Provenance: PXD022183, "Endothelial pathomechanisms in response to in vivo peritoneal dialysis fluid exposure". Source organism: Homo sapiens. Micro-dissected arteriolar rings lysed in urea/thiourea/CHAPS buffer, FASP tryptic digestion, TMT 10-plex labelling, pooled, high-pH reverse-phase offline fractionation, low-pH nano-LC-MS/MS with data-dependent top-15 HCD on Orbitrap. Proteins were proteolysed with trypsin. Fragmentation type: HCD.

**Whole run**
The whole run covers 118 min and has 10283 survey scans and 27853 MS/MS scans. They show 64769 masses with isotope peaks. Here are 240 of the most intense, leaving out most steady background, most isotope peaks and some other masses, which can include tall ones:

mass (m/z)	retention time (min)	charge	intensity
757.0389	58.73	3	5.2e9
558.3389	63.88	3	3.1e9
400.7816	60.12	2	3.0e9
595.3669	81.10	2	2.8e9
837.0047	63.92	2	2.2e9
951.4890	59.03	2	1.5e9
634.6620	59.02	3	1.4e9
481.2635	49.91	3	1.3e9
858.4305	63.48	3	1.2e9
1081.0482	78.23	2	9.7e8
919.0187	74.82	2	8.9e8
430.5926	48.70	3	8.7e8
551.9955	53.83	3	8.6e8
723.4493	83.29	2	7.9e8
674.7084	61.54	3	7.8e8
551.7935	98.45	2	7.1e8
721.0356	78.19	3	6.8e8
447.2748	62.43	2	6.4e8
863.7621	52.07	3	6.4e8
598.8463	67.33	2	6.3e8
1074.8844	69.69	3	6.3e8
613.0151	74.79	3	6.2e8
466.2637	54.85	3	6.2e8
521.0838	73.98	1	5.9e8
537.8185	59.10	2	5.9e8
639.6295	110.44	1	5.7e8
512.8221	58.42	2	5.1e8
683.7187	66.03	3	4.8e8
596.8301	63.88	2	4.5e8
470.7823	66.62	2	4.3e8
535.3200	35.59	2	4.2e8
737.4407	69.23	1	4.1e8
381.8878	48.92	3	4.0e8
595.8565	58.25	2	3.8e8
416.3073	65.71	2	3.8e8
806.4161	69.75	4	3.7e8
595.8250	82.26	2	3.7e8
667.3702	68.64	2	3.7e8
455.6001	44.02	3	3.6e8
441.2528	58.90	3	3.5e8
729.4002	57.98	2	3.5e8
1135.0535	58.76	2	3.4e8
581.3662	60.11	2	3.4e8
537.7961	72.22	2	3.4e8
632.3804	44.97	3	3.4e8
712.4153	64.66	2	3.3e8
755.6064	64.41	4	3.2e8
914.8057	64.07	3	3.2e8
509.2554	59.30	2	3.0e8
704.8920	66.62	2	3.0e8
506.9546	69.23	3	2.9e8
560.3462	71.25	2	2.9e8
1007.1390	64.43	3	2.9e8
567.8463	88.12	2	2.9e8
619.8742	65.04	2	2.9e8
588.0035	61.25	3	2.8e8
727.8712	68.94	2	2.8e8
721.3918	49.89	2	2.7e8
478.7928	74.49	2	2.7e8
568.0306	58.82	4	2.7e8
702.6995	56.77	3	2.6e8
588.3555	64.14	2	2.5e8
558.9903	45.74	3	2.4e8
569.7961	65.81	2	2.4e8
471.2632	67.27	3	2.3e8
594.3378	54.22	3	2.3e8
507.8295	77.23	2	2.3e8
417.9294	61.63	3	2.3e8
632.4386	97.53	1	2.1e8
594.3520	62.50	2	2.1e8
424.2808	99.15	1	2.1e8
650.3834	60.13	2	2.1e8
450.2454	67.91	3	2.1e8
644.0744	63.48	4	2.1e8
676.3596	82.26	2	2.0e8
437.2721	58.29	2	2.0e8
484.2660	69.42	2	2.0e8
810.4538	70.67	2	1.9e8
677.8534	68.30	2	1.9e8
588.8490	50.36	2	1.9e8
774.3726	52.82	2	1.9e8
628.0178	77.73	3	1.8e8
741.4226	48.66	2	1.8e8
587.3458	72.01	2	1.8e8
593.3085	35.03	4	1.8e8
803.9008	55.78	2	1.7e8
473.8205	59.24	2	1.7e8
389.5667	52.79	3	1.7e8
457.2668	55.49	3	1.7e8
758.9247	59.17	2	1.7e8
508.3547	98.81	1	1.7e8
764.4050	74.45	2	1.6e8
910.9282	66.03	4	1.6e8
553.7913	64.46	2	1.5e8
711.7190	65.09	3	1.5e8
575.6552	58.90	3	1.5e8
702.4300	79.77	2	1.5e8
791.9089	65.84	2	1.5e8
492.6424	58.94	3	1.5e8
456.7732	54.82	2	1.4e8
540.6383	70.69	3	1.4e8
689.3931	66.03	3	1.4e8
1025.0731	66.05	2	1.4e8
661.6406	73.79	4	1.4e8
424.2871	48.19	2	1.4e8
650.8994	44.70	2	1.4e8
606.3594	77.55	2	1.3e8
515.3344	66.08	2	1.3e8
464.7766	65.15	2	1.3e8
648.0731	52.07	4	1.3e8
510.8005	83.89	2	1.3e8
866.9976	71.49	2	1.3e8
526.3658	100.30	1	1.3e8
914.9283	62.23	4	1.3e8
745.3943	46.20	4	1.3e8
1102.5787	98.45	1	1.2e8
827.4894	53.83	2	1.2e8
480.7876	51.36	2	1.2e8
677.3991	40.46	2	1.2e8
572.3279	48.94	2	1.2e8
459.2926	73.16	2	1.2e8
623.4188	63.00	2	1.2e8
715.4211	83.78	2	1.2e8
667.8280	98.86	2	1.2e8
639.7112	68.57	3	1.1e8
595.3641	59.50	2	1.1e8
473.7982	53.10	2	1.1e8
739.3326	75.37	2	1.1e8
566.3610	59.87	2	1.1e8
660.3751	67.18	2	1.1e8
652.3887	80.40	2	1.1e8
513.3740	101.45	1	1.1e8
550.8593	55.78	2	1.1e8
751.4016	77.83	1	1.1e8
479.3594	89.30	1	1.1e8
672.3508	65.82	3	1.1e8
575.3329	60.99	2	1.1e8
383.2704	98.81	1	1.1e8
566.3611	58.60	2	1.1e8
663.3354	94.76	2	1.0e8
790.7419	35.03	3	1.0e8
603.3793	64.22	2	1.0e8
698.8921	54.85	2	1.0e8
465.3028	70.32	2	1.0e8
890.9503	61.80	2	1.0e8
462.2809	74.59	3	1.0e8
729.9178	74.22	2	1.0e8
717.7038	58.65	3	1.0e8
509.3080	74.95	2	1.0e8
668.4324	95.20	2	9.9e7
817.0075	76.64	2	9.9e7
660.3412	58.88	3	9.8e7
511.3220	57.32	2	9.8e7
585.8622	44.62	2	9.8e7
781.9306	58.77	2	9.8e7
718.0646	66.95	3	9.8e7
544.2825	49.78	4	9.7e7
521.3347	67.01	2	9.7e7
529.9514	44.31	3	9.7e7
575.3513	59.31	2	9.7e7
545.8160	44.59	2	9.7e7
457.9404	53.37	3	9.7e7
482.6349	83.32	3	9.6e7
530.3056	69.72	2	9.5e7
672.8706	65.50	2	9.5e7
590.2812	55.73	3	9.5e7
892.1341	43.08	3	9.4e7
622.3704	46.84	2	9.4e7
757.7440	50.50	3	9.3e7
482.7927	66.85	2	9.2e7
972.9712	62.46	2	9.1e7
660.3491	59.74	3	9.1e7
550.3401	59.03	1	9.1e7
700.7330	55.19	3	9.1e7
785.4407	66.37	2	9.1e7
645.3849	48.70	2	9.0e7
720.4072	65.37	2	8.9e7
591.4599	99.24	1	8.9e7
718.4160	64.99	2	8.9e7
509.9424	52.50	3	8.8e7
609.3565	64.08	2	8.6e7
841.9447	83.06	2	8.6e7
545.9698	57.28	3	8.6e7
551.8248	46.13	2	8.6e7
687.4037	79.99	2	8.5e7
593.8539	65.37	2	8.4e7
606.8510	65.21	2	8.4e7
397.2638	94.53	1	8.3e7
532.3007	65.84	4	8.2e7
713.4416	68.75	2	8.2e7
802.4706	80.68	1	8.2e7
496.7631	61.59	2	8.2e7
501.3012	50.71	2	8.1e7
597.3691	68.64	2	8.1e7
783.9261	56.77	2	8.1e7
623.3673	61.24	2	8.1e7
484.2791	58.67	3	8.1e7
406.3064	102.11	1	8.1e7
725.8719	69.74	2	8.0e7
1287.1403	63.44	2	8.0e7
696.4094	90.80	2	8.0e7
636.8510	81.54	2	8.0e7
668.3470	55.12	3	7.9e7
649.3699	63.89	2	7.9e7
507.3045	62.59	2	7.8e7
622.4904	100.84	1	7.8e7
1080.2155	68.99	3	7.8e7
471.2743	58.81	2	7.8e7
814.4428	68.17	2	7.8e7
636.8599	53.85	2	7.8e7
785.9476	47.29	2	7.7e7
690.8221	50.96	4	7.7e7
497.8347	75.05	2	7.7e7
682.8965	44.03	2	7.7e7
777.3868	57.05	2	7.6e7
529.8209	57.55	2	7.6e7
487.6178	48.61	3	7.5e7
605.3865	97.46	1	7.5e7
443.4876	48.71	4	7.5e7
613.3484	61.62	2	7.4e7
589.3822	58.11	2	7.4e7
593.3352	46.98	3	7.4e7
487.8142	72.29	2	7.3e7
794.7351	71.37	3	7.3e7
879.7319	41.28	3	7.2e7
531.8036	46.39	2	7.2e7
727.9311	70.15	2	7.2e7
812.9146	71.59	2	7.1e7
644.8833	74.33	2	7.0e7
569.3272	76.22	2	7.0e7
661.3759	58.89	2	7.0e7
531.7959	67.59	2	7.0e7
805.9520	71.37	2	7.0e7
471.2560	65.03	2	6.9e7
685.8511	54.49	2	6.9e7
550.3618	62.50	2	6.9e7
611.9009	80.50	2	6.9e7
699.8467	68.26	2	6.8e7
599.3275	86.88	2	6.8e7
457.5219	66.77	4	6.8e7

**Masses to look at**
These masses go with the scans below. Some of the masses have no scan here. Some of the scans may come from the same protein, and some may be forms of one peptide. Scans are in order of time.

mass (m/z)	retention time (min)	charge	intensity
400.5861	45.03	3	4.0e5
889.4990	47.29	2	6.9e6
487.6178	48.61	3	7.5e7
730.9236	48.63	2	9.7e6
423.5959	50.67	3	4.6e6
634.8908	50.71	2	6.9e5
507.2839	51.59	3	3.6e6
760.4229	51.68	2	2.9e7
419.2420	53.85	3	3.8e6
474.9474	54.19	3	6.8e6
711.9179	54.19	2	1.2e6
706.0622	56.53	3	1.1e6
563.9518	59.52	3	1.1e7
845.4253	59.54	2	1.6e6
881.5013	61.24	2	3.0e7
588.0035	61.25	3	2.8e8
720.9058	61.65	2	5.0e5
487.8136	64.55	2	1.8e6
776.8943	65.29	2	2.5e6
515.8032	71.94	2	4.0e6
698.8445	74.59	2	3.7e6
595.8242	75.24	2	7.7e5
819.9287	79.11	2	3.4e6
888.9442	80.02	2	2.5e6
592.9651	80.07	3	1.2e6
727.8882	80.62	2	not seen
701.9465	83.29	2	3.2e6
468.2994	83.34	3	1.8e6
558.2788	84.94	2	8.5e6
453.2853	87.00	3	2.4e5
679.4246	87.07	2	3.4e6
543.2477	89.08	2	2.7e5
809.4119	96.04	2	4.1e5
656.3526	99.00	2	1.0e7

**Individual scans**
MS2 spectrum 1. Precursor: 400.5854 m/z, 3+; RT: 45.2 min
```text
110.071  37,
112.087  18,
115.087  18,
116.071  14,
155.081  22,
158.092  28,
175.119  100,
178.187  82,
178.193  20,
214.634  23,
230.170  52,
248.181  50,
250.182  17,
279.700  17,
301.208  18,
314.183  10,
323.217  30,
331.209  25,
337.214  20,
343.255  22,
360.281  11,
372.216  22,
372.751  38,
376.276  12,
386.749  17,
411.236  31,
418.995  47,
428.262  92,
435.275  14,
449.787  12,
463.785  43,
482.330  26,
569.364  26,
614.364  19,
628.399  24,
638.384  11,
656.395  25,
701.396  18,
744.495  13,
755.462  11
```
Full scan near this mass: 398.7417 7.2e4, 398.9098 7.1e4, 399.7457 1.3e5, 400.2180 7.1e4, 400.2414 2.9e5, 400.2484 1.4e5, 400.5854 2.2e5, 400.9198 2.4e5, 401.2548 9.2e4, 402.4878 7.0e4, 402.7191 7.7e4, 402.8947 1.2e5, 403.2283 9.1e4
Fragment ions: y1 175.119 | y3 331.209 | y4 428.262 | y4(2+) 214.634 | y6 614.364 | y7 701.396 | b1 343.255 | b2(2+) 250.182 | b4(2+) 337.214 | b5(2+) 386.749 | b6(2+) 435.275 | b7(2+) 463.785 | y1-NH3 158.092 | y3-NH3 314.183 | y4-NH3 411.236 | b2-NH3 482.330 | b3-NH3 569.364 | b4-NH3 656.395 | b5-NH3 755.462 | PG internal 155.081 | imm R-NH3 112.087 | tag ion 230.170
Rank 1: (tmt)-LRSSVPGVR
Probability correct: 0.99
Next best: -

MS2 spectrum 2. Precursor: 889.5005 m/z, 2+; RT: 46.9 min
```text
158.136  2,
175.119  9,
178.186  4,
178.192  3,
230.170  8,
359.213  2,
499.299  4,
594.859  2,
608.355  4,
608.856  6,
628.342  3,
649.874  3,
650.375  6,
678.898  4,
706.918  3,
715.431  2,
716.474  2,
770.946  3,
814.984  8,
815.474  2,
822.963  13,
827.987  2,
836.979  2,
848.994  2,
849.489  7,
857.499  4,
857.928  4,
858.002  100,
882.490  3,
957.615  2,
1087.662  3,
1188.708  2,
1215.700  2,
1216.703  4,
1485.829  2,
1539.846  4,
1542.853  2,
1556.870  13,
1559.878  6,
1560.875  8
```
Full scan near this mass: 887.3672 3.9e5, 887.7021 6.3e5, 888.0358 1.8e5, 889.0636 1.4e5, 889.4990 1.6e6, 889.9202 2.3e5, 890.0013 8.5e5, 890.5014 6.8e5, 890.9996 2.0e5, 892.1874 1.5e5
Fragment ions: y1 175.119 | b1 359.213 | b2 716.474 | b4 957.615 | b6 1215.700 | b6(2+) 608.355 | y4-CH4SO 499.299 | y5-CH4SO 628.342 | parent-CH4SO(2+) 857.499 | tag ion 230.170
Rank 1: (tmt)-EK(tmt)LQEEM(ox)LQR
Probability correct: 0.90
Next best: -

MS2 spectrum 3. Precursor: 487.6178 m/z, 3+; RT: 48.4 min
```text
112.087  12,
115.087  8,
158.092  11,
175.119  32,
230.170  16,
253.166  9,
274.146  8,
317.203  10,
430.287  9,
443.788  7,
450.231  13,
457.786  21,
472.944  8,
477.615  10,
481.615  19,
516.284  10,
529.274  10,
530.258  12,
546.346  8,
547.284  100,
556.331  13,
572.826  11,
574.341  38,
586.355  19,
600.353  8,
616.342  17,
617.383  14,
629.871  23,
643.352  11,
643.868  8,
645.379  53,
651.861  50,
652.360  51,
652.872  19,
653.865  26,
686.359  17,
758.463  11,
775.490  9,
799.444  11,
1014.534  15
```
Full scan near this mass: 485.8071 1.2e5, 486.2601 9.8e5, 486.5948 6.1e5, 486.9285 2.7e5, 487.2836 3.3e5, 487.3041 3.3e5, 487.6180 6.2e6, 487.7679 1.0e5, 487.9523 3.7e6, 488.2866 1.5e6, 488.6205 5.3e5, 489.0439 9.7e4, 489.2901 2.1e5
Fragment ions: y1 175.119 | y4 450.231 | y5 547.284 | y5(2+) 274.146 | y10(2+) 516.284 | y11(2+) 572.826 | b1 317.203 | b2 430.287 | b4 574.341 | b5 645.379 | b6 758.463 | b7(2+) 457.786 | b10(2+) 600.353 | b11(2+) 643.868 | y1-NH3 158.092 | y5-H2O 529.274 | y5-NH3 530.258 | y6-NH3 686.359 | y7-NH3 799.444 | y10-NH3 1014.534 | b4-H2O 556.331 | a4 546.346 | a5 617.383 | parent-H2O(3+) 481.615 | imm R-NH3 112.087 | tag ion 230.170
Rank 1: (tmt)-SLGSALRPSTSR
Probability correct: 0.99
Next best: -

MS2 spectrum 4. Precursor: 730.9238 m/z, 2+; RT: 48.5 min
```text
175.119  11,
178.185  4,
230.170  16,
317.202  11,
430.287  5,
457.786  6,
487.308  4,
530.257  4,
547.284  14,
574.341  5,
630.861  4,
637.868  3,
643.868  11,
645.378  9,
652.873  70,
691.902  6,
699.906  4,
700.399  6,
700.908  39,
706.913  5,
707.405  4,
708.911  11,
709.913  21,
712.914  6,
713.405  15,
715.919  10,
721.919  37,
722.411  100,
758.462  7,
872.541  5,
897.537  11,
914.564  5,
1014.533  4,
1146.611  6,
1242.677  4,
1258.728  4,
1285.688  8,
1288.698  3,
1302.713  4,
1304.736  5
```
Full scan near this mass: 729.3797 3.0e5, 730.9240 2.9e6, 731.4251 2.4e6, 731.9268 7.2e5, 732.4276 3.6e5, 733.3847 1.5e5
The same neutral mass as scan 3, in a different charge state and at about the same time. The peaks in common include that scan's b2, b4, b5, b6, b7(2+), b11(2+), y1 and y5.
Fragment ions: y1 175.119 | y5 547.284 | b1 317.202 | b2 430.287 | b3 487.308 | b4 574.341 | b5 645.378 | b6 758.462 | b7 914.564 | b7(2+) 457.786 | b11(2+) 643.868 | y5-NH3 530.257 | y10-NH3 1014.533 | b7-NH3 897.537 | parent-H2O(2+) 721.919 | parent-NH3(2+) 722.411 | tag ion 230.170
Rank 1: (tmt)-SLGSALRPSTSR
Probability correct: 0.99
Next best: -

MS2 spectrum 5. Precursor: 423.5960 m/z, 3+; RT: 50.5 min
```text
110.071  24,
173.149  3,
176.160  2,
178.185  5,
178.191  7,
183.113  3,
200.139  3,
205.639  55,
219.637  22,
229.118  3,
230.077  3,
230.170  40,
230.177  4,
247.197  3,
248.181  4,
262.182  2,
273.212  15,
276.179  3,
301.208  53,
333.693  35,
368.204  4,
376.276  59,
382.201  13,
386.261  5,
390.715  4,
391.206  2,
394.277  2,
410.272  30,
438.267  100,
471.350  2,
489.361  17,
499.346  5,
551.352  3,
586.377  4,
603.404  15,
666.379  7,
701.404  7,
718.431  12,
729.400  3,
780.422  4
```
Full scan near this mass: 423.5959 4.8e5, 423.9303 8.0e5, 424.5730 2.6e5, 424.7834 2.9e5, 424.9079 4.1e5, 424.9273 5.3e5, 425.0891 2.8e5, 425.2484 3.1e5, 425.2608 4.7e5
Fragment ions: y1 376.276 | y2 489.361 | y4 718.431 | b1 301.208 | b2 438.267 | b2(2+) 219.637 | b3 551.352 | b3(2+) 276.179 | b5 780.422 | b5(2+) 390.715 | y2-H2O 471.350 | y3-H2O 586.377 | y4-NH3 701.404 | b5-NH3(2+) 382.201 | a1 273.212 | a2 410.272 | DL internal 229.118 | ND internal 230.077 | imm H 110.071 | tag ion 230.170
Rank 1: (tmt)-AHINDLK(tmt)
Probability correct: 0.70
Next best: -

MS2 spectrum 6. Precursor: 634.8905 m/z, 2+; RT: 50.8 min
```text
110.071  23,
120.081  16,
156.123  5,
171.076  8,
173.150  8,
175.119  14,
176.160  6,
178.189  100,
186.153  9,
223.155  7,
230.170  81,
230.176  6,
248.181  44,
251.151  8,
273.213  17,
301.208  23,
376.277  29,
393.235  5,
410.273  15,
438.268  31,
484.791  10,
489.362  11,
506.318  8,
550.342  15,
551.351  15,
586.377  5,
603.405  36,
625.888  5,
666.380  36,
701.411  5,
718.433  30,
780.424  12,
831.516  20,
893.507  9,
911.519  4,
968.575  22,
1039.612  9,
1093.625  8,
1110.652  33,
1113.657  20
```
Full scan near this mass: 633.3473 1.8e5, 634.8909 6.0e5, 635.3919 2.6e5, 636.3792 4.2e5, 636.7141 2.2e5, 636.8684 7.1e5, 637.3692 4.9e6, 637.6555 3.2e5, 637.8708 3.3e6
Fragment ions: y1 376.277 | y2 489.362 | y4 718.433 | y5 831.516 | y6 968.575 | y6(2+) 484.791 | b1 301.208 | b2 438.268 | b3 551.351 | b5 780.424 | b6 893.507 | y3-H2O 586.377 | y4-NH3 701.411 | a1 273.213 | a2 410.273 | parent-H2O(2+) 625.888 | imm H 110.071 | tag ion 230.170
Rank 1: (tmt)-AHINDLK(tmt)
Probability correct: 0.45
Next best: (tmt)-AHNIDLK(tmt) (0.25)
Two adjacent residues could be the other way round.

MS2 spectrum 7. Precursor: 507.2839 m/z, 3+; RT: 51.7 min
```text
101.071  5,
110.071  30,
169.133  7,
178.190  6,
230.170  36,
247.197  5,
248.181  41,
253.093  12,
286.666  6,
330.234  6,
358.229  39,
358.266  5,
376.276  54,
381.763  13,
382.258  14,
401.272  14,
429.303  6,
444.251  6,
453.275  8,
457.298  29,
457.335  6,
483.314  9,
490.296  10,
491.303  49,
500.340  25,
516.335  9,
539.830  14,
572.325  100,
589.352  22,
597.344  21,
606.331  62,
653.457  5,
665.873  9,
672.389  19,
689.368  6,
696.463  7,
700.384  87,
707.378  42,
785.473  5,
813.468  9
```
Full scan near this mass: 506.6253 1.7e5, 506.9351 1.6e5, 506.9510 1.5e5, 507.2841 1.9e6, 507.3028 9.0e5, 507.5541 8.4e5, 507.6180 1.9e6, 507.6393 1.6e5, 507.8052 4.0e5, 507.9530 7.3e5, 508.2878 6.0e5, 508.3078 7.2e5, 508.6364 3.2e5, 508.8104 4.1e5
Fragment ions: y1 376.276 | y2 491.303 | y3 606.331 | y4 707.378 | b1 358.229 | b2 457.298 | b3 572.325 | b4 700.384 | b5 813.468 | y1-H2O 358.266 | y4-H2O 689.368 | a1 330.234 | a2 429.303 | a4 672.389 | a5 785.473 | imm Q 101.071 | tag ion 230.170
Rank 1: (tmt)-QVDQLTN(deam)DK(tmt)
Probability correct: 0.99
Next best: -

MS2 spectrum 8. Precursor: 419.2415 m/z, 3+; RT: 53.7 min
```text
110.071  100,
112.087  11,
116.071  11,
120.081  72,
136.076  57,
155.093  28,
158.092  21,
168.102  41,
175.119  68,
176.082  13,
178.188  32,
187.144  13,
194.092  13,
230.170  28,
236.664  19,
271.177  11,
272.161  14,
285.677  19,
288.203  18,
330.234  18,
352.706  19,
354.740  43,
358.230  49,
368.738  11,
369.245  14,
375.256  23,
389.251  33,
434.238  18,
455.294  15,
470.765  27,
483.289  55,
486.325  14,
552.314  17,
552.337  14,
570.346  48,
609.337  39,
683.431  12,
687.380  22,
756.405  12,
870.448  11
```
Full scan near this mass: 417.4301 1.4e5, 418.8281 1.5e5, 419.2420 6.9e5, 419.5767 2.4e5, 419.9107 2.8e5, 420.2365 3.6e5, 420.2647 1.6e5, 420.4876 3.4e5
Fragment ions: y1 175.119 | y2 288.203 | y3 389.251 | y4 552.314 | y5 609.337 | y6 756.405 | y7 870.448 | b4(2+) 352.706 | b5(2+) 434.238 | y1-NH3 158.092 | y2-NH3 271.177 | b2-NH3 483.289 | b4-NH3 687.380 | imm R-NH3 112.087 | imm F 120.081 | imm Y 136.076 | tag ion 230.170
Rank 1: (tmt)-RNFGYTLR
Probability correct: 0.99
Next best: -

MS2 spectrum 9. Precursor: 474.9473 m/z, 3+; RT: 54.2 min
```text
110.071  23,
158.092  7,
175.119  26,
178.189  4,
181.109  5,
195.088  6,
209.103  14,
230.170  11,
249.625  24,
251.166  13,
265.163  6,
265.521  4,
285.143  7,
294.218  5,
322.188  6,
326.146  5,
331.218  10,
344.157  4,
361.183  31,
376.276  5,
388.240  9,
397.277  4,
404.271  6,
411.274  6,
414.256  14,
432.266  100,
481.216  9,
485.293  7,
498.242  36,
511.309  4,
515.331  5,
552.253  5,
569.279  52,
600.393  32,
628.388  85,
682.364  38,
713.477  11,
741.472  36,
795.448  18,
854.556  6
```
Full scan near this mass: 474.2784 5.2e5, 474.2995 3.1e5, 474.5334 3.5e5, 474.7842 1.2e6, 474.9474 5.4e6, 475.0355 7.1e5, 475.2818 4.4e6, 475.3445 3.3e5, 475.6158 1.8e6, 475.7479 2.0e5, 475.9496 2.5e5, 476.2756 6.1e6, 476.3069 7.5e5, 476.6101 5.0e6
Fragment ions: y1 175.119 | y3 361.183 | y4 498.242 | y4(2+) 249.625 | y5 569.279 | y5(2+) 285.143 | y6 682.364 | y7 795.448 | b1 331.218 | b2 432.266 | b4 628.388 | b5 741.472 | b6 854.556 | y1-NH3 158.092 | y3-NH3 344.157 | y4-NH3 481.216 | y5-NH3 552.253 | b2-H2O 414.256 | b3-H2O 511.309 | a2 404.271 | a4 600.393 | a5 713.477 | AH-CO internal 181.109 | HG internal 195.088 | AH internal 209.103 | LAH internal 322.188 | imm H 110.071 | tag ion 230.170
Rank 1: (tmt)-TTPVLLAHGER
Probability correct: 0.99
Next best: -

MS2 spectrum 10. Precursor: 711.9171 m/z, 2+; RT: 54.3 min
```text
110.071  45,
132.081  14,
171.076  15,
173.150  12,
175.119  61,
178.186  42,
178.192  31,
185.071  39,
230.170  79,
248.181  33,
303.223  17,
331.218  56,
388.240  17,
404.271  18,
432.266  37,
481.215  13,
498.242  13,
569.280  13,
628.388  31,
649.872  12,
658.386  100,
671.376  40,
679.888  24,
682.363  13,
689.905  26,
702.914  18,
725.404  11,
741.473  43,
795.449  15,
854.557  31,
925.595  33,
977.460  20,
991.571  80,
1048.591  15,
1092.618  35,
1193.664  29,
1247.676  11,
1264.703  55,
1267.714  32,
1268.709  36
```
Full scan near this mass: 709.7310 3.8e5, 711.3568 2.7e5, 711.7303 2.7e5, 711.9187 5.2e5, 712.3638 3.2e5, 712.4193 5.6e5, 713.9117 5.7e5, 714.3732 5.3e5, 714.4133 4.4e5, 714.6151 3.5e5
The same neutral mass as scan 9, in a different charge state and at about the same time. Shared peaks include that scan's b4, b5, b6, y1, y4, y5, y6 and y7.
Fragment ions: y1 175.119 | y4 498.242 | y5 569.280 | y6 682.363 | y7 795.449 | y9 991.571 | y10 1092.618 | b1 331.218 | b2 432.266 | b4 628.388 | b5 741.473 | b6 854.557 | b7 925.595 | y4-NH3 481.215 | a1 303.223 | a2 404.271 | parent-H2O(2+) 702.914 | imm H 110.071 | tag ion 230.170
Rank 1: (tmt)-TTPVLLAHGER
Probability correct: 0.99
Next best: -

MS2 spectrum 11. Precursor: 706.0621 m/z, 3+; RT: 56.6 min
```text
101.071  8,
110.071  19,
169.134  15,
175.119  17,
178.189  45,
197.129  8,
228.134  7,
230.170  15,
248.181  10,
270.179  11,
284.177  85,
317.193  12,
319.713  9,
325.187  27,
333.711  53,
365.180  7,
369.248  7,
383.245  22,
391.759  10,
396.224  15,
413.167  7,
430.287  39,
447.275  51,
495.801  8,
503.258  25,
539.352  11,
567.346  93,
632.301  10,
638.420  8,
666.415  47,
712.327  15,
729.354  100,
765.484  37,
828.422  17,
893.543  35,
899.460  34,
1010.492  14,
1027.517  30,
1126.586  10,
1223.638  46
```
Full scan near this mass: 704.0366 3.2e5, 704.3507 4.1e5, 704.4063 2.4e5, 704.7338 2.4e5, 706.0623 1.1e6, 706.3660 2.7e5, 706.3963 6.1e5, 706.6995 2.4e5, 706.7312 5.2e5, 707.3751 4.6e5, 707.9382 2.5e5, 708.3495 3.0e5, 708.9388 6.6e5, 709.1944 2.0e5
Fragment ions: y1 175.119 | y3 317.193 | y5 503.258 | y6 632.301 | y7 729.354 | y7(2+) 365.180 | y8 828.422 | y9 899.460 | y10 1027.517 | y11 1126.586 | y12 1223.638 | b2 430.287 | b3 567.346 | b3(2+) 284.177 | b4 666.415 | b4(2+) 333.711 | b5 765.484 | b5(2+) 383.245 | b6 893.543 | b6(2+) 447.275 | b7(2+) 495.801 | y7-NH3 712.327 | y10-NH3 1010.492 | a3 539.352 | a4 638.420 | PV-CO internal 169.134 | PV internal 197.129 | VQ internal 228.134 | VQP internal 325.187 | PVQA internal 396.224 | PEGE internal 413.167 | imm Q 101.071 | imm H 110.071 | tag ion 230.170
Rank 1: (tmt)-TVHVVQPVQAVPEGEAAR
Probability correct: 0.99
Next best: -

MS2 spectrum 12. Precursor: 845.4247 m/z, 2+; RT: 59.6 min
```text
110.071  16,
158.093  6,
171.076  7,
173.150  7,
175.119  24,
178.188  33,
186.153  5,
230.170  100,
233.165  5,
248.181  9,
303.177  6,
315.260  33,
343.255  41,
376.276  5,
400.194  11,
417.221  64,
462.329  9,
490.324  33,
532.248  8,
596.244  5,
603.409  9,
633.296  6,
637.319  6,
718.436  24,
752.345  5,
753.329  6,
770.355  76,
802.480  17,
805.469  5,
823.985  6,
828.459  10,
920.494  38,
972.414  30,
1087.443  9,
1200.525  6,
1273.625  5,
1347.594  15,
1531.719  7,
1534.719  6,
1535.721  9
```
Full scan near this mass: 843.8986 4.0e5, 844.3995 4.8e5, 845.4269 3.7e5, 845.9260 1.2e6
Fragment ions: y1 175.119 | y2 303.177 | y3 417.221 | y4 532.248 | y5 633.296 | y6 770.355 | y8 972.414 | y9 1087.443 | y10 1200.525 | y11 1347.594 | b1 343.255 | b2 490.324 | b3 603.409 | b4 718.436 | b5 805.469 | b6 920.494 | b9 1273.625 | b9(2+) 637.319 | y1-NH3 158.093 | y3-NH3 400.194 | y6-H2O 752.345 | y6-NH3 753.329 | a1 315.260 | a2 462.329 | imm H 110.071 | tag ion 230.170
Rank 1: (tmt)-IFIDSDHTDNQR
Probability correct: 0.99
Next best: -

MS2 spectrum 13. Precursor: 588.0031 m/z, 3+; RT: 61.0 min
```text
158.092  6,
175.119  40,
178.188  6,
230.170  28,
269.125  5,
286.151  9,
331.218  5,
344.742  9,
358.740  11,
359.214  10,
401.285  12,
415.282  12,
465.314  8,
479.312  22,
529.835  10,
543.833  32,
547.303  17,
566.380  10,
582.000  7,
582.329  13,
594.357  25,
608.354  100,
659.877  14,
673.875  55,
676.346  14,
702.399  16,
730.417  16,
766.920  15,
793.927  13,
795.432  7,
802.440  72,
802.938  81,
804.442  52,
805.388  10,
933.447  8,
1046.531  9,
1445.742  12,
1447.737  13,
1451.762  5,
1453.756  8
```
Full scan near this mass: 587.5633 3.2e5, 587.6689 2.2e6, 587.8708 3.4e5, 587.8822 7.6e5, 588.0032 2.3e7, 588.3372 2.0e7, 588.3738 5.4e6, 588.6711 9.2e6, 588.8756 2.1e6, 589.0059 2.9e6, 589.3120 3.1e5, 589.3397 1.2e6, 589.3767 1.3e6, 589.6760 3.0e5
Against scan 2, the neutral mass is about 16.00 Da lighter. Shared peaks include that scan's b1, b6(2+) and y1.
Fragment ions: y1 175.119 | y4 547.303 | y5 676.346 | y6 805.388 | y7 933.447 | y8 1046.531 | y9(2+) 702.399 | b1 359.214 | b2(2+) 358.740 | b3(2+) 415.282 | b4(2+) 479.312 | b5(2+) 543.833 | b6(2+) 608.354 | b7(2+) 673.875 | b8(2+) 730.417 | y1-NH3 158.092 | y2-NH3 286.151 | a1 331.218 | parent-H2O(3+) 582.000 | parent-NH3(3+) 582.329 | tag ion 230.170
Rank 1: (tmt)-EK(tmt)LQEEMLQR
Probability correct: 0.99
Next best: -

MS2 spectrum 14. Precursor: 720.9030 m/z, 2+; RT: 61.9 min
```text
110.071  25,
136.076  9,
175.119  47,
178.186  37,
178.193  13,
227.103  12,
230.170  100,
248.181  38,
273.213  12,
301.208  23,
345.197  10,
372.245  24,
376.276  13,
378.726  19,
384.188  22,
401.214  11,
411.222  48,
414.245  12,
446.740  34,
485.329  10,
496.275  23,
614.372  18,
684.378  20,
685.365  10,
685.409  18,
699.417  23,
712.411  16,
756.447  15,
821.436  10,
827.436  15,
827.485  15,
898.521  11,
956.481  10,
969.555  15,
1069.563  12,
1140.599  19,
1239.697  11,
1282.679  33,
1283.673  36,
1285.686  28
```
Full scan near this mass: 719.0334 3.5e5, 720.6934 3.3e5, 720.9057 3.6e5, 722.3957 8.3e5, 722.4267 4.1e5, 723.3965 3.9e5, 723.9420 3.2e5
Fragment ions: y1 175.119 | y3 401.214 | y7 685.365 | y9 827.436 | y10 956.481 | y11 1069.563 | y12 1140.599 | b1 301.208 | b2 372.245 | b3 485.329 | b4 614.372 | b5 685.409 | b6 756.447 | b7 827.485 | b8 898.521 | b9 969.555 | y3-NH3 384.188 | a1 273.213 | tag ion 230.170
Rank 1: (tmt)-AALEAAAAAAPER
Probability correct: 0.99
Next best: -

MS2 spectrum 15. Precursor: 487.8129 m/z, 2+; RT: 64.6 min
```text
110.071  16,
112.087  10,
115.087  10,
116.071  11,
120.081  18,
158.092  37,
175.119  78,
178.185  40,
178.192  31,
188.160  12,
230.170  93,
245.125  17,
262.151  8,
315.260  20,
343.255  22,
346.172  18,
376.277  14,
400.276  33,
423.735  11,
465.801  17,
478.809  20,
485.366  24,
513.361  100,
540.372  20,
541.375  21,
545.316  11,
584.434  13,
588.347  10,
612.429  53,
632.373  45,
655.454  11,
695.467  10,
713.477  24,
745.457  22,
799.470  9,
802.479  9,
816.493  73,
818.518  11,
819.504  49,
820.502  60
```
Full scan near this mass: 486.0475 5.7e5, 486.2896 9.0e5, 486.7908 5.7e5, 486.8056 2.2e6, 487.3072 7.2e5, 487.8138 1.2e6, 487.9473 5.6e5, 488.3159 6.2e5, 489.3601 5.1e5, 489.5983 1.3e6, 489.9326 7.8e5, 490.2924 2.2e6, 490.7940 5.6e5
Fragment ions: y1 175.119 | y2 262.151 | y6 632.373 | b1 343.255 | b2 400.276 | b3 513.361 | b4 612.429 | b5 713.477 | y1-NH3 158.092 | y2-NH3 245.125 | y3-NH3 346.172 | b5-H2O 695.467 | a1 315.260 | a3 485.366 | a4 584.434 | parent-H2O(2+) 478.809 | imm R-NH3 112.087 | tag ion 230.170
Rank 1: (tmt)-LGLVTSR
Probability correct: 0.98
Next best: -

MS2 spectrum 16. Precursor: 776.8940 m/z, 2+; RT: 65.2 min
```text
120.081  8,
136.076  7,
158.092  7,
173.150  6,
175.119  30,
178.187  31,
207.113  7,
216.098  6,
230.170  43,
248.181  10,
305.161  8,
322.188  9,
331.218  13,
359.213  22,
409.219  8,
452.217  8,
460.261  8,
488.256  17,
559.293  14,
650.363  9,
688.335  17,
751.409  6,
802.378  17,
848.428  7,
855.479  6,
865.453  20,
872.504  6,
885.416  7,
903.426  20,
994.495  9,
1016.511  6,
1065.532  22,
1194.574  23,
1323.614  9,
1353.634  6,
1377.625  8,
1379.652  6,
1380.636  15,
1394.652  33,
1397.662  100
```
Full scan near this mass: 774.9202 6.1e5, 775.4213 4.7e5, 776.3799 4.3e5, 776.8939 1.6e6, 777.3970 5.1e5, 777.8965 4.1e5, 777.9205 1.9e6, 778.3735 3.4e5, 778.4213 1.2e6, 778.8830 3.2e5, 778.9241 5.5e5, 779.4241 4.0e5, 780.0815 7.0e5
Fragment ions: y1 175.119 | y2 322.188 | y3 409.219 | y5 650.363 | y6 751.409 | y7 865.453 | y8 994.495 | y9 1065.532 | y10 1194.574 | b1 359.213 | b2 488.256 | b3 559.293 | b4 688.335 | b5 802.378 | b6 903.426 | b7 1016.511 | y1-NH3 158.092 | y2-NH3 305.161 | y7-NH3 848.428 | b6-H2O 885.416 | a1 331.218 | a2 460.261 | NT internal 216.098 | imm F 120.081 | tag ion 230.170
Rank 1: (tmt)-EEAENTLQSFR
Probability correct: 0.99
Next best: -

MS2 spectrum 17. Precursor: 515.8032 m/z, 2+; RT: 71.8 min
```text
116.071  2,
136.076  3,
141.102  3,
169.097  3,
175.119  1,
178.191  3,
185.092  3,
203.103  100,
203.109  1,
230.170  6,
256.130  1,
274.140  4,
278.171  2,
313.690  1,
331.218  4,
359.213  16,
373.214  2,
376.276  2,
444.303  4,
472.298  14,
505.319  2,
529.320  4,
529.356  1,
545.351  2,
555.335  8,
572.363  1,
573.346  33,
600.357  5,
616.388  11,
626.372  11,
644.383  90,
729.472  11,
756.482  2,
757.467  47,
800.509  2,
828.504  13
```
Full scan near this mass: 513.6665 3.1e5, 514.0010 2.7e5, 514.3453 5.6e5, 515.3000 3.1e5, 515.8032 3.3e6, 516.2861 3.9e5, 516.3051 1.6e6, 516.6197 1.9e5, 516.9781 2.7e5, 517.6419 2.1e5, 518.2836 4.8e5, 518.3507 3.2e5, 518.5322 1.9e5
Fragment ions: y2 203.103 | y3 274.140 | b1 359.213 | b2 472.298 | b3 573.346 | b4 644.383 | b5 757.467 | b6 828.504 | y2-H2O 185.092 | y3-H2O 256.130 | b3-H2O 555.335 | b4-H2O 626.372 | a1 331.218 | a2 444.303 | a3 545.351 | a4 616.388 | a5 729.472 | a6 800.509 | AP-CO internal 141.102 | AP internal 169.097 | tag ion 230.170
Rank 1: (tmt)-EITALAPS
Probability correct: 0.99
Next best: -

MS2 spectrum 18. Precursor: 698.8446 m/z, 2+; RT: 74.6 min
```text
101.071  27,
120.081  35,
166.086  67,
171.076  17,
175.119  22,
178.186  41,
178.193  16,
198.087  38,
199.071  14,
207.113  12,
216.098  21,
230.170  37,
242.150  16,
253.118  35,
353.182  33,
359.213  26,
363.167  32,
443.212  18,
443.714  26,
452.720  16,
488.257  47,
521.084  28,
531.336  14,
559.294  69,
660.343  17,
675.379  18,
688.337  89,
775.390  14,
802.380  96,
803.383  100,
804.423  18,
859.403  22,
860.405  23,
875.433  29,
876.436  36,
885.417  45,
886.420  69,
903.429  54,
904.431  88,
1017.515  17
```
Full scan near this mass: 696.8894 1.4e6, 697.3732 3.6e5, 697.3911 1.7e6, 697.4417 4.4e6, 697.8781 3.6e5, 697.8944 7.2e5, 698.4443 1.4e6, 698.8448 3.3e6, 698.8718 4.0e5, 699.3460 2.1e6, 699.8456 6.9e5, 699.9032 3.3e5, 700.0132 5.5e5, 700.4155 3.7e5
Compared with scan 16, this peptide measures about 156.10 Da lighter. Recurring here: scan 16's b1, b2, b3, b4, b5 and b6. Shifted by that mass: scan 16's y2 to 166.086 (y1 here), y3 to 253.118 (y2 here).
Fragment ions: y1 166.086 | y2 253.118 | b1 359.213 | b2 488.257 | b3 559.294 | b4 688.337 | b5 802.380 | b6 903.429 | y3-H2O 363.167 | b6-H2O 885.417 | a4 660.343 | a6 875.433 | NT-H2O internal 198.087 | NT internal 216.098 | LQ internal 242.150 | imm Q 101.071 | imm F 120.081 | tag ion 230.170
Rank 1: (tmt)-EEAENTLQSF
Probability correct: 0.99
Next best: -

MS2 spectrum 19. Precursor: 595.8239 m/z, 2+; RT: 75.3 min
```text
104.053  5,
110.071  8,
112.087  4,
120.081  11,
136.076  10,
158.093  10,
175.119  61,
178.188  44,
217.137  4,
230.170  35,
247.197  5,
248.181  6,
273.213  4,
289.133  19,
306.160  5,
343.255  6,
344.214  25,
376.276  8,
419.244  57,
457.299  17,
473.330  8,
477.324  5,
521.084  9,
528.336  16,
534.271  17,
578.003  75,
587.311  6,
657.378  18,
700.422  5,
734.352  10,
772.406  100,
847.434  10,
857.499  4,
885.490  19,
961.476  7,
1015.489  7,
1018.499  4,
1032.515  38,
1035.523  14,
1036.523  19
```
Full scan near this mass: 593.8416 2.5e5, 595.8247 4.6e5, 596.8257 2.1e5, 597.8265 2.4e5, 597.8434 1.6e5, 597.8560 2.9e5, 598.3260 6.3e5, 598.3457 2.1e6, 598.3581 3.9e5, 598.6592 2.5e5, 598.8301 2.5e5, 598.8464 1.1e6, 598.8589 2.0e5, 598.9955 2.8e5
Fragment ions: y1 175.119 | y2 306.160 | y3 419.244 | y4 534.271 | y6 734.352 | y7 847.434 | b1 344.214 | b2 457.299 | b3 528.336 | b4 657.378 | b5 772.406 | b6 885.490 | y1-NH3 158.093 | y2-NH3 289.133 | a6 857.499 | parent-NH3(2+) 587.311 | imm M 104.053 | imm R-NH3 112.087 | tag ion 230.170
Rank 1: (tmt)-NLAEDIMR
Probability correct: 0.99
Next best: -

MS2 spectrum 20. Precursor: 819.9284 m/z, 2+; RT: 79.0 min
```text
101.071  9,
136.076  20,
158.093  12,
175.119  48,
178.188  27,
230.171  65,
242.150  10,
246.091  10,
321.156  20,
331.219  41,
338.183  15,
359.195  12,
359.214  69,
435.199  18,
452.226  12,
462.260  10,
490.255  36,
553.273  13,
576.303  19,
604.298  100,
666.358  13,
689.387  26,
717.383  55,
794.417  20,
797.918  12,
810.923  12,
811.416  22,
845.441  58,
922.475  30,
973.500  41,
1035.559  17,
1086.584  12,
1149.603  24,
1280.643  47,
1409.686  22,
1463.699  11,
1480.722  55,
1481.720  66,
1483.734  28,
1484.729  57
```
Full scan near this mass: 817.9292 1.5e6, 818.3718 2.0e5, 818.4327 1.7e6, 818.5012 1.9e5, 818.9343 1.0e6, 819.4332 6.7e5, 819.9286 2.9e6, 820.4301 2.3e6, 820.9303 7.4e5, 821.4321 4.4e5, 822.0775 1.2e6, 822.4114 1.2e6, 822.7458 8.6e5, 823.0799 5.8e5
Fragment ions: y1 175.119 | y2 338.183 | y3 452.226 | y4 553.273 | y5 666.358 | y6 794.417 | y7 922.475 | y8 1035.559 | y9 1149.603 | y10 1280.643 | b1 359.214 | b2 490.255 | b3 604.298 | b4 717.383 | b5 845.441 | b6 973.500 | b7 1086.584 | y1-NH3 158.093 | y2-NH3 321.156 | y3-NH3 435.199 | a1 331.219 | a2 462.260 | a3 576.303 | a4 689.387 | parent-H2O(2+) 810.923 | parent-NH3(2+) 811.416 | IQ internal 242.150 | MN internal 246.091 | imm Q 101.071 | imm Y 136.076 | tag ion 230.171
Rank 1: (tmt)-EMNIQQLTNYR
Probability correct: 0.99
Next best: -

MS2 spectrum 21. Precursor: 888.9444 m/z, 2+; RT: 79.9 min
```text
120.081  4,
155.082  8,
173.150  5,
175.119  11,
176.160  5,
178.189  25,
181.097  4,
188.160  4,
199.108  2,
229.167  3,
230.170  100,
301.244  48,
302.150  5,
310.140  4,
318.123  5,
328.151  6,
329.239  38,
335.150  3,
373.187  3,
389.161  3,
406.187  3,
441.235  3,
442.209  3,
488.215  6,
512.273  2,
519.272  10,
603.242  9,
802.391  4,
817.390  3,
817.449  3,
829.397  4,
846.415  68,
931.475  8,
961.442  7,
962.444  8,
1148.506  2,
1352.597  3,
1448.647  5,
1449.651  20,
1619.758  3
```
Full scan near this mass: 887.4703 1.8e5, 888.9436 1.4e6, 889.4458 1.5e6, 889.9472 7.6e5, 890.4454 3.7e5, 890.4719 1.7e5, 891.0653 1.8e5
Fragment ions: y1 175.119 | y2 335.150 | y3 406.187 | y4 519.272 | y7 846.415 | y8 961.442 | y13 1448.647 | b1 329.239 | b7 931.475 | y2-NH3 318.123 | y3-NH3 389.161 | a1 301.244 | PG internal 155.082 | PT-H2O internal 181.097 | PT internal 199.108 | PGF internal 302.150 | PTE-H2O internal 310.140 | PTE internal 328.151 | PGFA internal 373.187 | PTEL internal 441.235 | PGFAD internal 488.215 | PTELA internal 512.273 | PGFADD internal 603.242 | imm F 120.081 | tag ion 230.170 | y8 iso1 962.444
Rank 1: (tmt)-VPGFADDPTELAC(cam)R
Probability correct: 0.99
Next best: -

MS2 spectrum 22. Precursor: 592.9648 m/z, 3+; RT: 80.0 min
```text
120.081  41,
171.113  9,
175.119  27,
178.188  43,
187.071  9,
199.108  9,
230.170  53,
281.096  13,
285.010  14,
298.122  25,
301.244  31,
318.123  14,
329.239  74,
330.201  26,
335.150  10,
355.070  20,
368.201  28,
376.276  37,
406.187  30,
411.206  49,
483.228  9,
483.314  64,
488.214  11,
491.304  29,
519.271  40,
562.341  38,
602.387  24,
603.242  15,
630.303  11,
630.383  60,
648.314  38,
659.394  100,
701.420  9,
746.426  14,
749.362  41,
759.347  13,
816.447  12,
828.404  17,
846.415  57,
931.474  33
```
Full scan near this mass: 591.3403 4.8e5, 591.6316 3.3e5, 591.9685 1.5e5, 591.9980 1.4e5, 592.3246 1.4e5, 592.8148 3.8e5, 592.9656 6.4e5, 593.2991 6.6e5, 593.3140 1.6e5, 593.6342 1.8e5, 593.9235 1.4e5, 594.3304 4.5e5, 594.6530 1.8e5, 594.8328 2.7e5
Same neutral mass as scan 21, in a different charge state and at about the same time. Shared peaks include that scan's b1, b7, y1, y2, y3, y4 and y7.
Fragment ions: y1 175.119 | y2 335.150 | y3 406.187 | y4 519.271 | y5 648.314 | y6 749.362 | y7 846.415 | b1 329.239 | b3 483.314 | b4 630.383 | b5 701.420 | b6 816.447 | b7 931.474 | y2-NH3 318.123 | y5-H2O 630.303 | y7-H2O 828.404 | a1 301.244 | a4 602.387 | PT-CO internal 171.113 | AD internal 187.071 | PT internal 199.108 | PGFAD internal 488.214 | PGFADD internal 603.242 | imm F 120.081 | tag ion 230.170
Rank 1: (tmt)-VPGFADDPTELAC(cam)R
Probability correct: 0.99
Next best: -

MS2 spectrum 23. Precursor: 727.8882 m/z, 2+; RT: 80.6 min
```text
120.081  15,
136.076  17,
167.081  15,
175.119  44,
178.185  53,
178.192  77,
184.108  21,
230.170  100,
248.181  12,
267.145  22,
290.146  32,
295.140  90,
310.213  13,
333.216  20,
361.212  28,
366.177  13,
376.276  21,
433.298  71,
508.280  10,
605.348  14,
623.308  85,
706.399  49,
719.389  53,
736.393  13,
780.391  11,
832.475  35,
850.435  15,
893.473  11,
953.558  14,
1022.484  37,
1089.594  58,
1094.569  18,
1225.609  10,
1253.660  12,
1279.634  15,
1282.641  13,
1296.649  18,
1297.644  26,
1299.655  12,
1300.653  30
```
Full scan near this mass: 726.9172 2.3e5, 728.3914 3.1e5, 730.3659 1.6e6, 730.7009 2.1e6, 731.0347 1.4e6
Fragment ions: y1 376.276 | y2 433.298 | y4 605.348 | y5 719.389 | y6 832.475 | y8 1094.569 | b1 361.212 | b2 508.280 | b3 623.308 | b4 736.393 | b5 850.435 | b7 1022.484 | a1 333.216 | imm F 120.081 | tag ion 230.170
Rank 1: (tmt)-MFDLNGDGK(tmt)
Probability correct: 0.99
Next best: -

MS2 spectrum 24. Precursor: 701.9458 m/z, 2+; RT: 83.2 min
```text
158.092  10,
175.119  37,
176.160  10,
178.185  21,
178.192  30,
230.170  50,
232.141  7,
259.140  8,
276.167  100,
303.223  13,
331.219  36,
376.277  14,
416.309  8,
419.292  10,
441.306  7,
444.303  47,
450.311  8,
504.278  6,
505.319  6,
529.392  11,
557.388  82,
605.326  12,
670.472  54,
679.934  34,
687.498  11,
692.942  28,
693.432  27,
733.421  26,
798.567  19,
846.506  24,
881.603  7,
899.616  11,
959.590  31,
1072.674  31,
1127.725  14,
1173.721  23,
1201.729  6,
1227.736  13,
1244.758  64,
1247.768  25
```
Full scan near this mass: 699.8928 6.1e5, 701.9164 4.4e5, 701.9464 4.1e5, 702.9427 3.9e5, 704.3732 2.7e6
Fragment ions: y1 175.119 | y2 276.167 | y4 504.278 | y5 605.326 | b4 441.306 | b5 798.567 | b6 899.616 | b6(2+) 450.311 | b8 1127.725 | y1-NH3 158.092 | y2-NH3 259.140 | b6-H2O 881.603 | parent-H2O(2+) 692.942 | parent-NH3(2+) 693.432 | tag ion 230.170
Rank 1: TLLIK(tmt)TVETR
Probability correct: 0.99
Next best: -

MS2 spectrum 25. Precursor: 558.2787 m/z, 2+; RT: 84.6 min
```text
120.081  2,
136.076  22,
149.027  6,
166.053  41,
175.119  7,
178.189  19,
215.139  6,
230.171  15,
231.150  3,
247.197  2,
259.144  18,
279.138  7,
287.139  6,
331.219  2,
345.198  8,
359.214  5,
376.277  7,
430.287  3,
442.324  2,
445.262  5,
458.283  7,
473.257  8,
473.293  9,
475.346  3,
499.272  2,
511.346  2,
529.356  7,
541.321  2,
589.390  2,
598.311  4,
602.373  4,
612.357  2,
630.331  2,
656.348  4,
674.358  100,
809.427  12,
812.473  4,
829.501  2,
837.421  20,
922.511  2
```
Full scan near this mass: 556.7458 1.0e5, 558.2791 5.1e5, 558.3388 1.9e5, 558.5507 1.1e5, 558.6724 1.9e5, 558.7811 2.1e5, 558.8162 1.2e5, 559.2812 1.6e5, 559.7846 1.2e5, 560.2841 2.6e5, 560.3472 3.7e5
Fragment ions: y1 166.053 | y2 279.138 | b1 345.198 | b2 458.283 | b4 674.358 | b5 837.421 | y2-CH4SO 215.139 | b3-H2O 541.321 | b4-H2O 656.348 | a2 430.287 | a5 809.427 | imm Y 136.076 | tag ion 230.171
Rank 1: (tmt)-DLTDYLM(ox)
Probability correct: 0.99
Next best: -

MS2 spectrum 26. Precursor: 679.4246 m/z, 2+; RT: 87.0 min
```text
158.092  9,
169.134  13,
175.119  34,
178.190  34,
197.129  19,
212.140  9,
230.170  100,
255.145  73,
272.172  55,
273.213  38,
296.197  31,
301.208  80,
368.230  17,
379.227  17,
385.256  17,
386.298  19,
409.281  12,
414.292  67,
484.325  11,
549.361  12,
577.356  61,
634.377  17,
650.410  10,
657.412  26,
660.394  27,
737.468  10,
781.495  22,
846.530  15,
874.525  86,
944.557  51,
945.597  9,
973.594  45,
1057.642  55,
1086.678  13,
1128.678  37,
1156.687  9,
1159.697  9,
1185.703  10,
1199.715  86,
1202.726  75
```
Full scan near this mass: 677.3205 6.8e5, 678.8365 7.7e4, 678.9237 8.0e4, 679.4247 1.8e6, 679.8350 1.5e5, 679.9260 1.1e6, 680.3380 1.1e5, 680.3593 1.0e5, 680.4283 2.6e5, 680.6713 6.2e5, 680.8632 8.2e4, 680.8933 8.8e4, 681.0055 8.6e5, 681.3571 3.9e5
Fragment ions: y1 175.119 | y2 272.172 | y3 385.256 | y4 484.325 | y7 781.495 | y8 944.557 | y9 1057.642 | b1 301.208 | b2 414.292 | b3 577.356 | b6 874.525 | b7 973.594 | b8 1086.678 | y1-NH3 158.092 | y2-NH3 255.145 | y3-NH3 368.230 | b4-H2O 660.394 | a1 273.213 | a2 386.298 | a3 549.361 | a6 846.530 | a7 945.597 | PV-CO internal 169.134 | PV internal 197.129 | PVV internal 296.197 | PVVL internal 409.281 | tag ion 230.170
Rank 1: (tmt)-ALYTPVVLPR
Probability correct: 0.99
Next best: -

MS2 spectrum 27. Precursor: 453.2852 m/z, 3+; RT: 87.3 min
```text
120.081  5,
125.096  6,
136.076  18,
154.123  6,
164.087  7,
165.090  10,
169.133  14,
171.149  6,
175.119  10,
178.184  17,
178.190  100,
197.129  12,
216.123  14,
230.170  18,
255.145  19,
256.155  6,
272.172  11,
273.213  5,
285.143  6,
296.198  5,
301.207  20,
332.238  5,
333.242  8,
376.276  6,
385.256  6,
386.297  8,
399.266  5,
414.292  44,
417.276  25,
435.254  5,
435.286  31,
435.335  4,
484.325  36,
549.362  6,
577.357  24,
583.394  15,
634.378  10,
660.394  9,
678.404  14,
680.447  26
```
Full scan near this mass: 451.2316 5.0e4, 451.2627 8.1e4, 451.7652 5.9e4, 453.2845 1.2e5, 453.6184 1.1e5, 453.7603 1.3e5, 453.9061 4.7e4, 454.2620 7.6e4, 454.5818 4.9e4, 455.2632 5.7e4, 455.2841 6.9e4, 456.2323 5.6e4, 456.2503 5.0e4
The same neutral mass as scan 26, at another charge and at about the same time. The peaks in common include that scan's b1, b2, b3, y1, y2, y3 and y4.
Fragment ions: y1 175.119 | y2 272.172 | y3 385.256 | y4 484.325 | y5 583.394 | y6 680.447 | b1 301.207 | b2 414.292 | b3 577.357 | b4 678.404 | y2-NH3 255.145 | b4-H2O 660.394 | a1 273.213 | a2 386.297 | a3 549.362 | PV-CO internal 169.133 | PV internal 197.129 | PVV internal 296.198 | imm Y 136.076 | tag ion 230.170
Rank 1: (tmt)-ALYTPVVLPR
Probability correct: 0.99
Next best: -

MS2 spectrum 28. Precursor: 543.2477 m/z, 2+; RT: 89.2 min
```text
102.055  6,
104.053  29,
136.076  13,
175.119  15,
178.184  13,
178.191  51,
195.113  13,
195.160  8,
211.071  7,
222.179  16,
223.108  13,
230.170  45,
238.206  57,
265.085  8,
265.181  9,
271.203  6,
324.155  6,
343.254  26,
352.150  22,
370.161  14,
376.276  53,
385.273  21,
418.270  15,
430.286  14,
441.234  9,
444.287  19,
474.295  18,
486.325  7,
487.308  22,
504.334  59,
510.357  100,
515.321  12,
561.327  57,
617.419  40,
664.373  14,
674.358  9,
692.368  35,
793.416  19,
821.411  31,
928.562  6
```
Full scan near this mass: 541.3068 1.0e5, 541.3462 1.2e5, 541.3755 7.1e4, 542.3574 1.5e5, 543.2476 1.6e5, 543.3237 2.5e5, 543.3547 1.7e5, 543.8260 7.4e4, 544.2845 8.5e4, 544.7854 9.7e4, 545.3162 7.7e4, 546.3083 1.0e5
Fragment ions: y2 265.085 | b1 343.254 | b2 474.295 | b3 561.327 | b4 692.368 | b5 821.411 | b4-H2O 674.358 | a4 664.373 | a5 793.416 | imm E 102.055 | imm M 104.053 | tag ion 230.170
Rank 1: (tmt)-LMSMEMD
Probability correct: 0.95
Next best: -

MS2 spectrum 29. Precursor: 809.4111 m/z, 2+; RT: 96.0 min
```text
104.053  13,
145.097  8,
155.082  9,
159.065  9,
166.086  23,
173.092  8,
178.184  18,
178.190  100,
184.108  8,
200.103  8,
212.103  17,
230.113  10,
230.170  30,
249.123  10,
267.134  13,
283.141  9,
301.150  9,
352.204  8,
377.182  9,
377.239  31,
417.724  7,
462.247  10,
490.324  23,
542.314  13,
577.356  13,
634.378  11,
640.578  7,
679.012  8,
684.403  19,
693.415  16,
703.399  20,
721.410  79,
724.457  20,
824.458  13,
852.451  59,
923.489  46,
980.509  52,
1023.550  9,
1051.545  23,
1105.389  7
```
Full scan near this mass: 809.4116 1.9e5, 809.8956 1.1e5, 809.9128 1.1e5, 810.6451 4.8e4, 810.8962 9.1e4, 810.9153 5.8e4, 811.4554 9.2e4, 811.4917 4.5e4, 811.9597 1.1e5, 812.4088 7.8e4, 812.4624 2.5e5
Fragment ions: y1 166.086 | y2 267.134 | b1 377.239 | b2 490.324 | b3 577.356 | b4 634.378 | b5 721.410 | b6 852.451 | b7 923.489 | b8 980.509 | b9 1051.545 | y2-H2O 249.123 | y3-H2O 377.182 | b5-H2O 703.399 | a5 693.415 | a6 824.458 | a9 1023.550 | AT-CO internal 145.097 | AT-H2O internal 155.082 | AT internal 173.092 | AQ internal 200.103 | QT-H2O internal 212.103 | QT internal 230.113 | TAQ-H2O internal 283.141 | TAQ internal 301.150 | imm M 104.053 | tag ion 230.170
Rank 1: (tmt)-FISGSMAGATAQTF
Probability correct: 0.99
Next best: -

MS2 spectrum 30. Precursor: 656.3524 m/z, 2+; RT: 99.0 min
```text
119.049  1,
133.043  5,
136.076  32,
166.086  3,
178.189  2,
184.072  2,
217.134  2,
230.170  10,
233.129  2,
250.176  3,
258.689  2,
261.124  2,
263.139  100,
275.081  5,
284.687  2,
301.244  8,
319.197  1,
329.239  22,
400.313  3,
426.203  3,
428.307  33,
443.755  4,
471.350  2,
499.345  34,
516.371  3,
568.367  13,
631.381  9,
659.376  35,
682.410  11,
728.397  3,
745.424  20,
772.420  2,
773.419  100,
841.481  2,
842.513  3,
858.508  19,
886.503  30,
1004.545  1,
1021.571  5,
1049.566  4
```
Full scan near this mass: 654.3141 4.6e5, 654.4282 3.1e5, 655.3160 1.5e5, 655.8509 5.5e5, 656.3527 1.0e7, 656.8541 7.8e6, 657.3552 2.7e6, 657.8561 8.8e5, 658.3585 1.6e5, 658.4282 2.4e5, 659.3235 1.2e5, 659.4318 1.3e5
Fragment ions: y1 166.086 | y2 263.139 | y3 426.203 | b1 329.239 | b2 428.307 | b3 499.345 | b4 659.376 | b5 773.419 | b6 886.503 | b7 1049.566 | a1 301.244 | a2 400.313 | a3 471.350 | a4 631.381 | a5 745.424 | a6 858.508 | a7 1021.571 | YP-CO internal 233.129 | YP internal 261.124 | C(cam)N internal 275.081 | imm C(cam) 133.043 | imm Y 136.076 | tag ion 230.170
Rank 1: (tmt)-VVAC(cam)NLYPF
Probability correct: 0.99
Next best: -

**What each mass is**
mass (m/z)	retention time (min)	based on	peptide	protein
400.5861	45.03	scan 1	(tmt)-LRSSVPGVR	VIM
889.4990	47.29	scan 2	(tmt)-EK(tmt)LQEEM(ox)LQR	VIM
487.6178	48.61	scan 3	(tmt)-SLGSALRPSTSR	VIM
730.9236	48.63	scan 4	(tmt)-SLGSALRPSTSR	VIM
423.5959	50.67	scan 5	(tmt)-AHINDLK(tmt) (uncertain)	-
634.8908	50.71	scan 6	(tmt)-AHINDLK(tmt) (only a guess)	-
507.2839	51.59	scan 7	(tmt)-QVDQLTN(deam)DK(tmt)	VIM
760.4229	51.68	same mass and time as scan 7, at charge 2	(tmt)-QVDQLTN(deam)DK(tmt)	VIM
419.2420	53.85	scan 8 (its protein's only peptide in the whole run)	(tmt)-RNFGYTLR	SERPIND1 (rests on one peptide)
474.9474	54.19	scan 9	(tmt)-TTPVLLAHGER	PSMD2
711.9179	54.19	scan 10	(tmt)-TTPVLLAHGER	PSMD2
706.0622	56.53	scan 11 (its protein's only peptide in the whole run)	(tmt)-TVHVVQPVQAVPEGEAAR	ELF1 (rests on one peptide)
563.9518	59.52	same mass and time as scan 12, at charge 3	(tmt)-IFIDSDHTDNQR	P4HB
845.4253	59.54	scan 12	(tmt)-IFIDSDHTDNQR	P4HB
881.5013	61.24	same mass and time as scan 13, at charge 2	(tmt)-EK(tmt)LQEEMLQR	VIM
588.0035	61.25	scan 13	(tmt)-EK(tmt)LQEEMLQR	VIM
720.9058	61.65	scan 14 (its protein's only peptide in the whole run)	(tmt)-AALEAAAAAAPER	ZNF598 (rests on one peptide)
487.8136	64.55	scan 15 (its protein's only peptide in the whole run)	(tmt)-LGLVTSR	MON2 (rests on one peptide)
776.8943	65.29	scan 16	(tmt)-EEAENTLQSFR	VIM
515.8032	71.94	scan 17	(tmt)-EITALAPS	ACTG1 (or a close relative)
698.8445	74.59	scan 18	(tmt)-EEAENTLQSF	VIM
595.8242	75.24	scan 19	(tmt)-NLAEDIMR	VIM
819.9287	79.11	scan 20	(tmt)-EMNIQQLTNYR	CALB2
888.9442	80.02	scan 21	(tmt)-VPGFADDPTELAC(cam)R	PTGFRN
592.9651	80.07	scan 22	(tmt)-VPGFADDPTELAC(cam)R	PTGFRN
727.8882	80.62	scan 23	(tmt)-MFDLNGDGK(tmt)	CALB2
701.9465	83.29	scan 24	TLLIK(tmt)TVETR	VIM
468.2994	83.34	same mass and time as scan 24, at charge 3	TLLIK(tmt)TVETR	VIM
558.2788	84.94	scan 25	(tmt)-DLTDYLM(ox)	ACTG1 (or a close relative)
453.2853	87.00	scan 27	(tmt)-ALYTPVVLPR	AGT
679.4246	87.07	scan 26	(tmt)-ALYTPVVLPR	AGT
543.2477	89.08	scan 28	(tmt)-LMSMEMD	PTGFRN
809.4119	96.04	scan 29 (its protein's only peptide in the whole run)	(tmt)-FISGSMAGATAQTF	SLC25A24 (rests on one peptide)
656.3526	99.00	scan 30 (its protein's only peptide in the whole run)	(tmt)-VVAC(cam)NLYPF	ATIC (rests on one peptide)

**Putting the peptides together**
- Scans 1, 2, 3, 4, 7, 13, 16, 18, 19 and 24: 8 peptides of Vimentin (VIM, P08670). These scans cover residues 39-50, 70-78, 160-168, 177-184, 187-207 and 441-450 of its 466 residues.
- Scans 17 and 25: 2 peptides of Actin, cytoplasmic 2 (ACTG1, P63261). These scans cover residues 184-190 and 316-323 of its 375 residues. Each could also come from a close relative.
- Scans 20 and 23: 2 peptides of Calretinin (CALB2, P22676). These scans cover residues 162-170 and 234-244 of its 271 residues.
- Scans 21, 22 and 28: 2 peptides of Prostaglandin F2 receptor negative regulator (PTGFRN, Q9P2B2). These scans cover residues 417-430 and 873-879 of its 879 residues.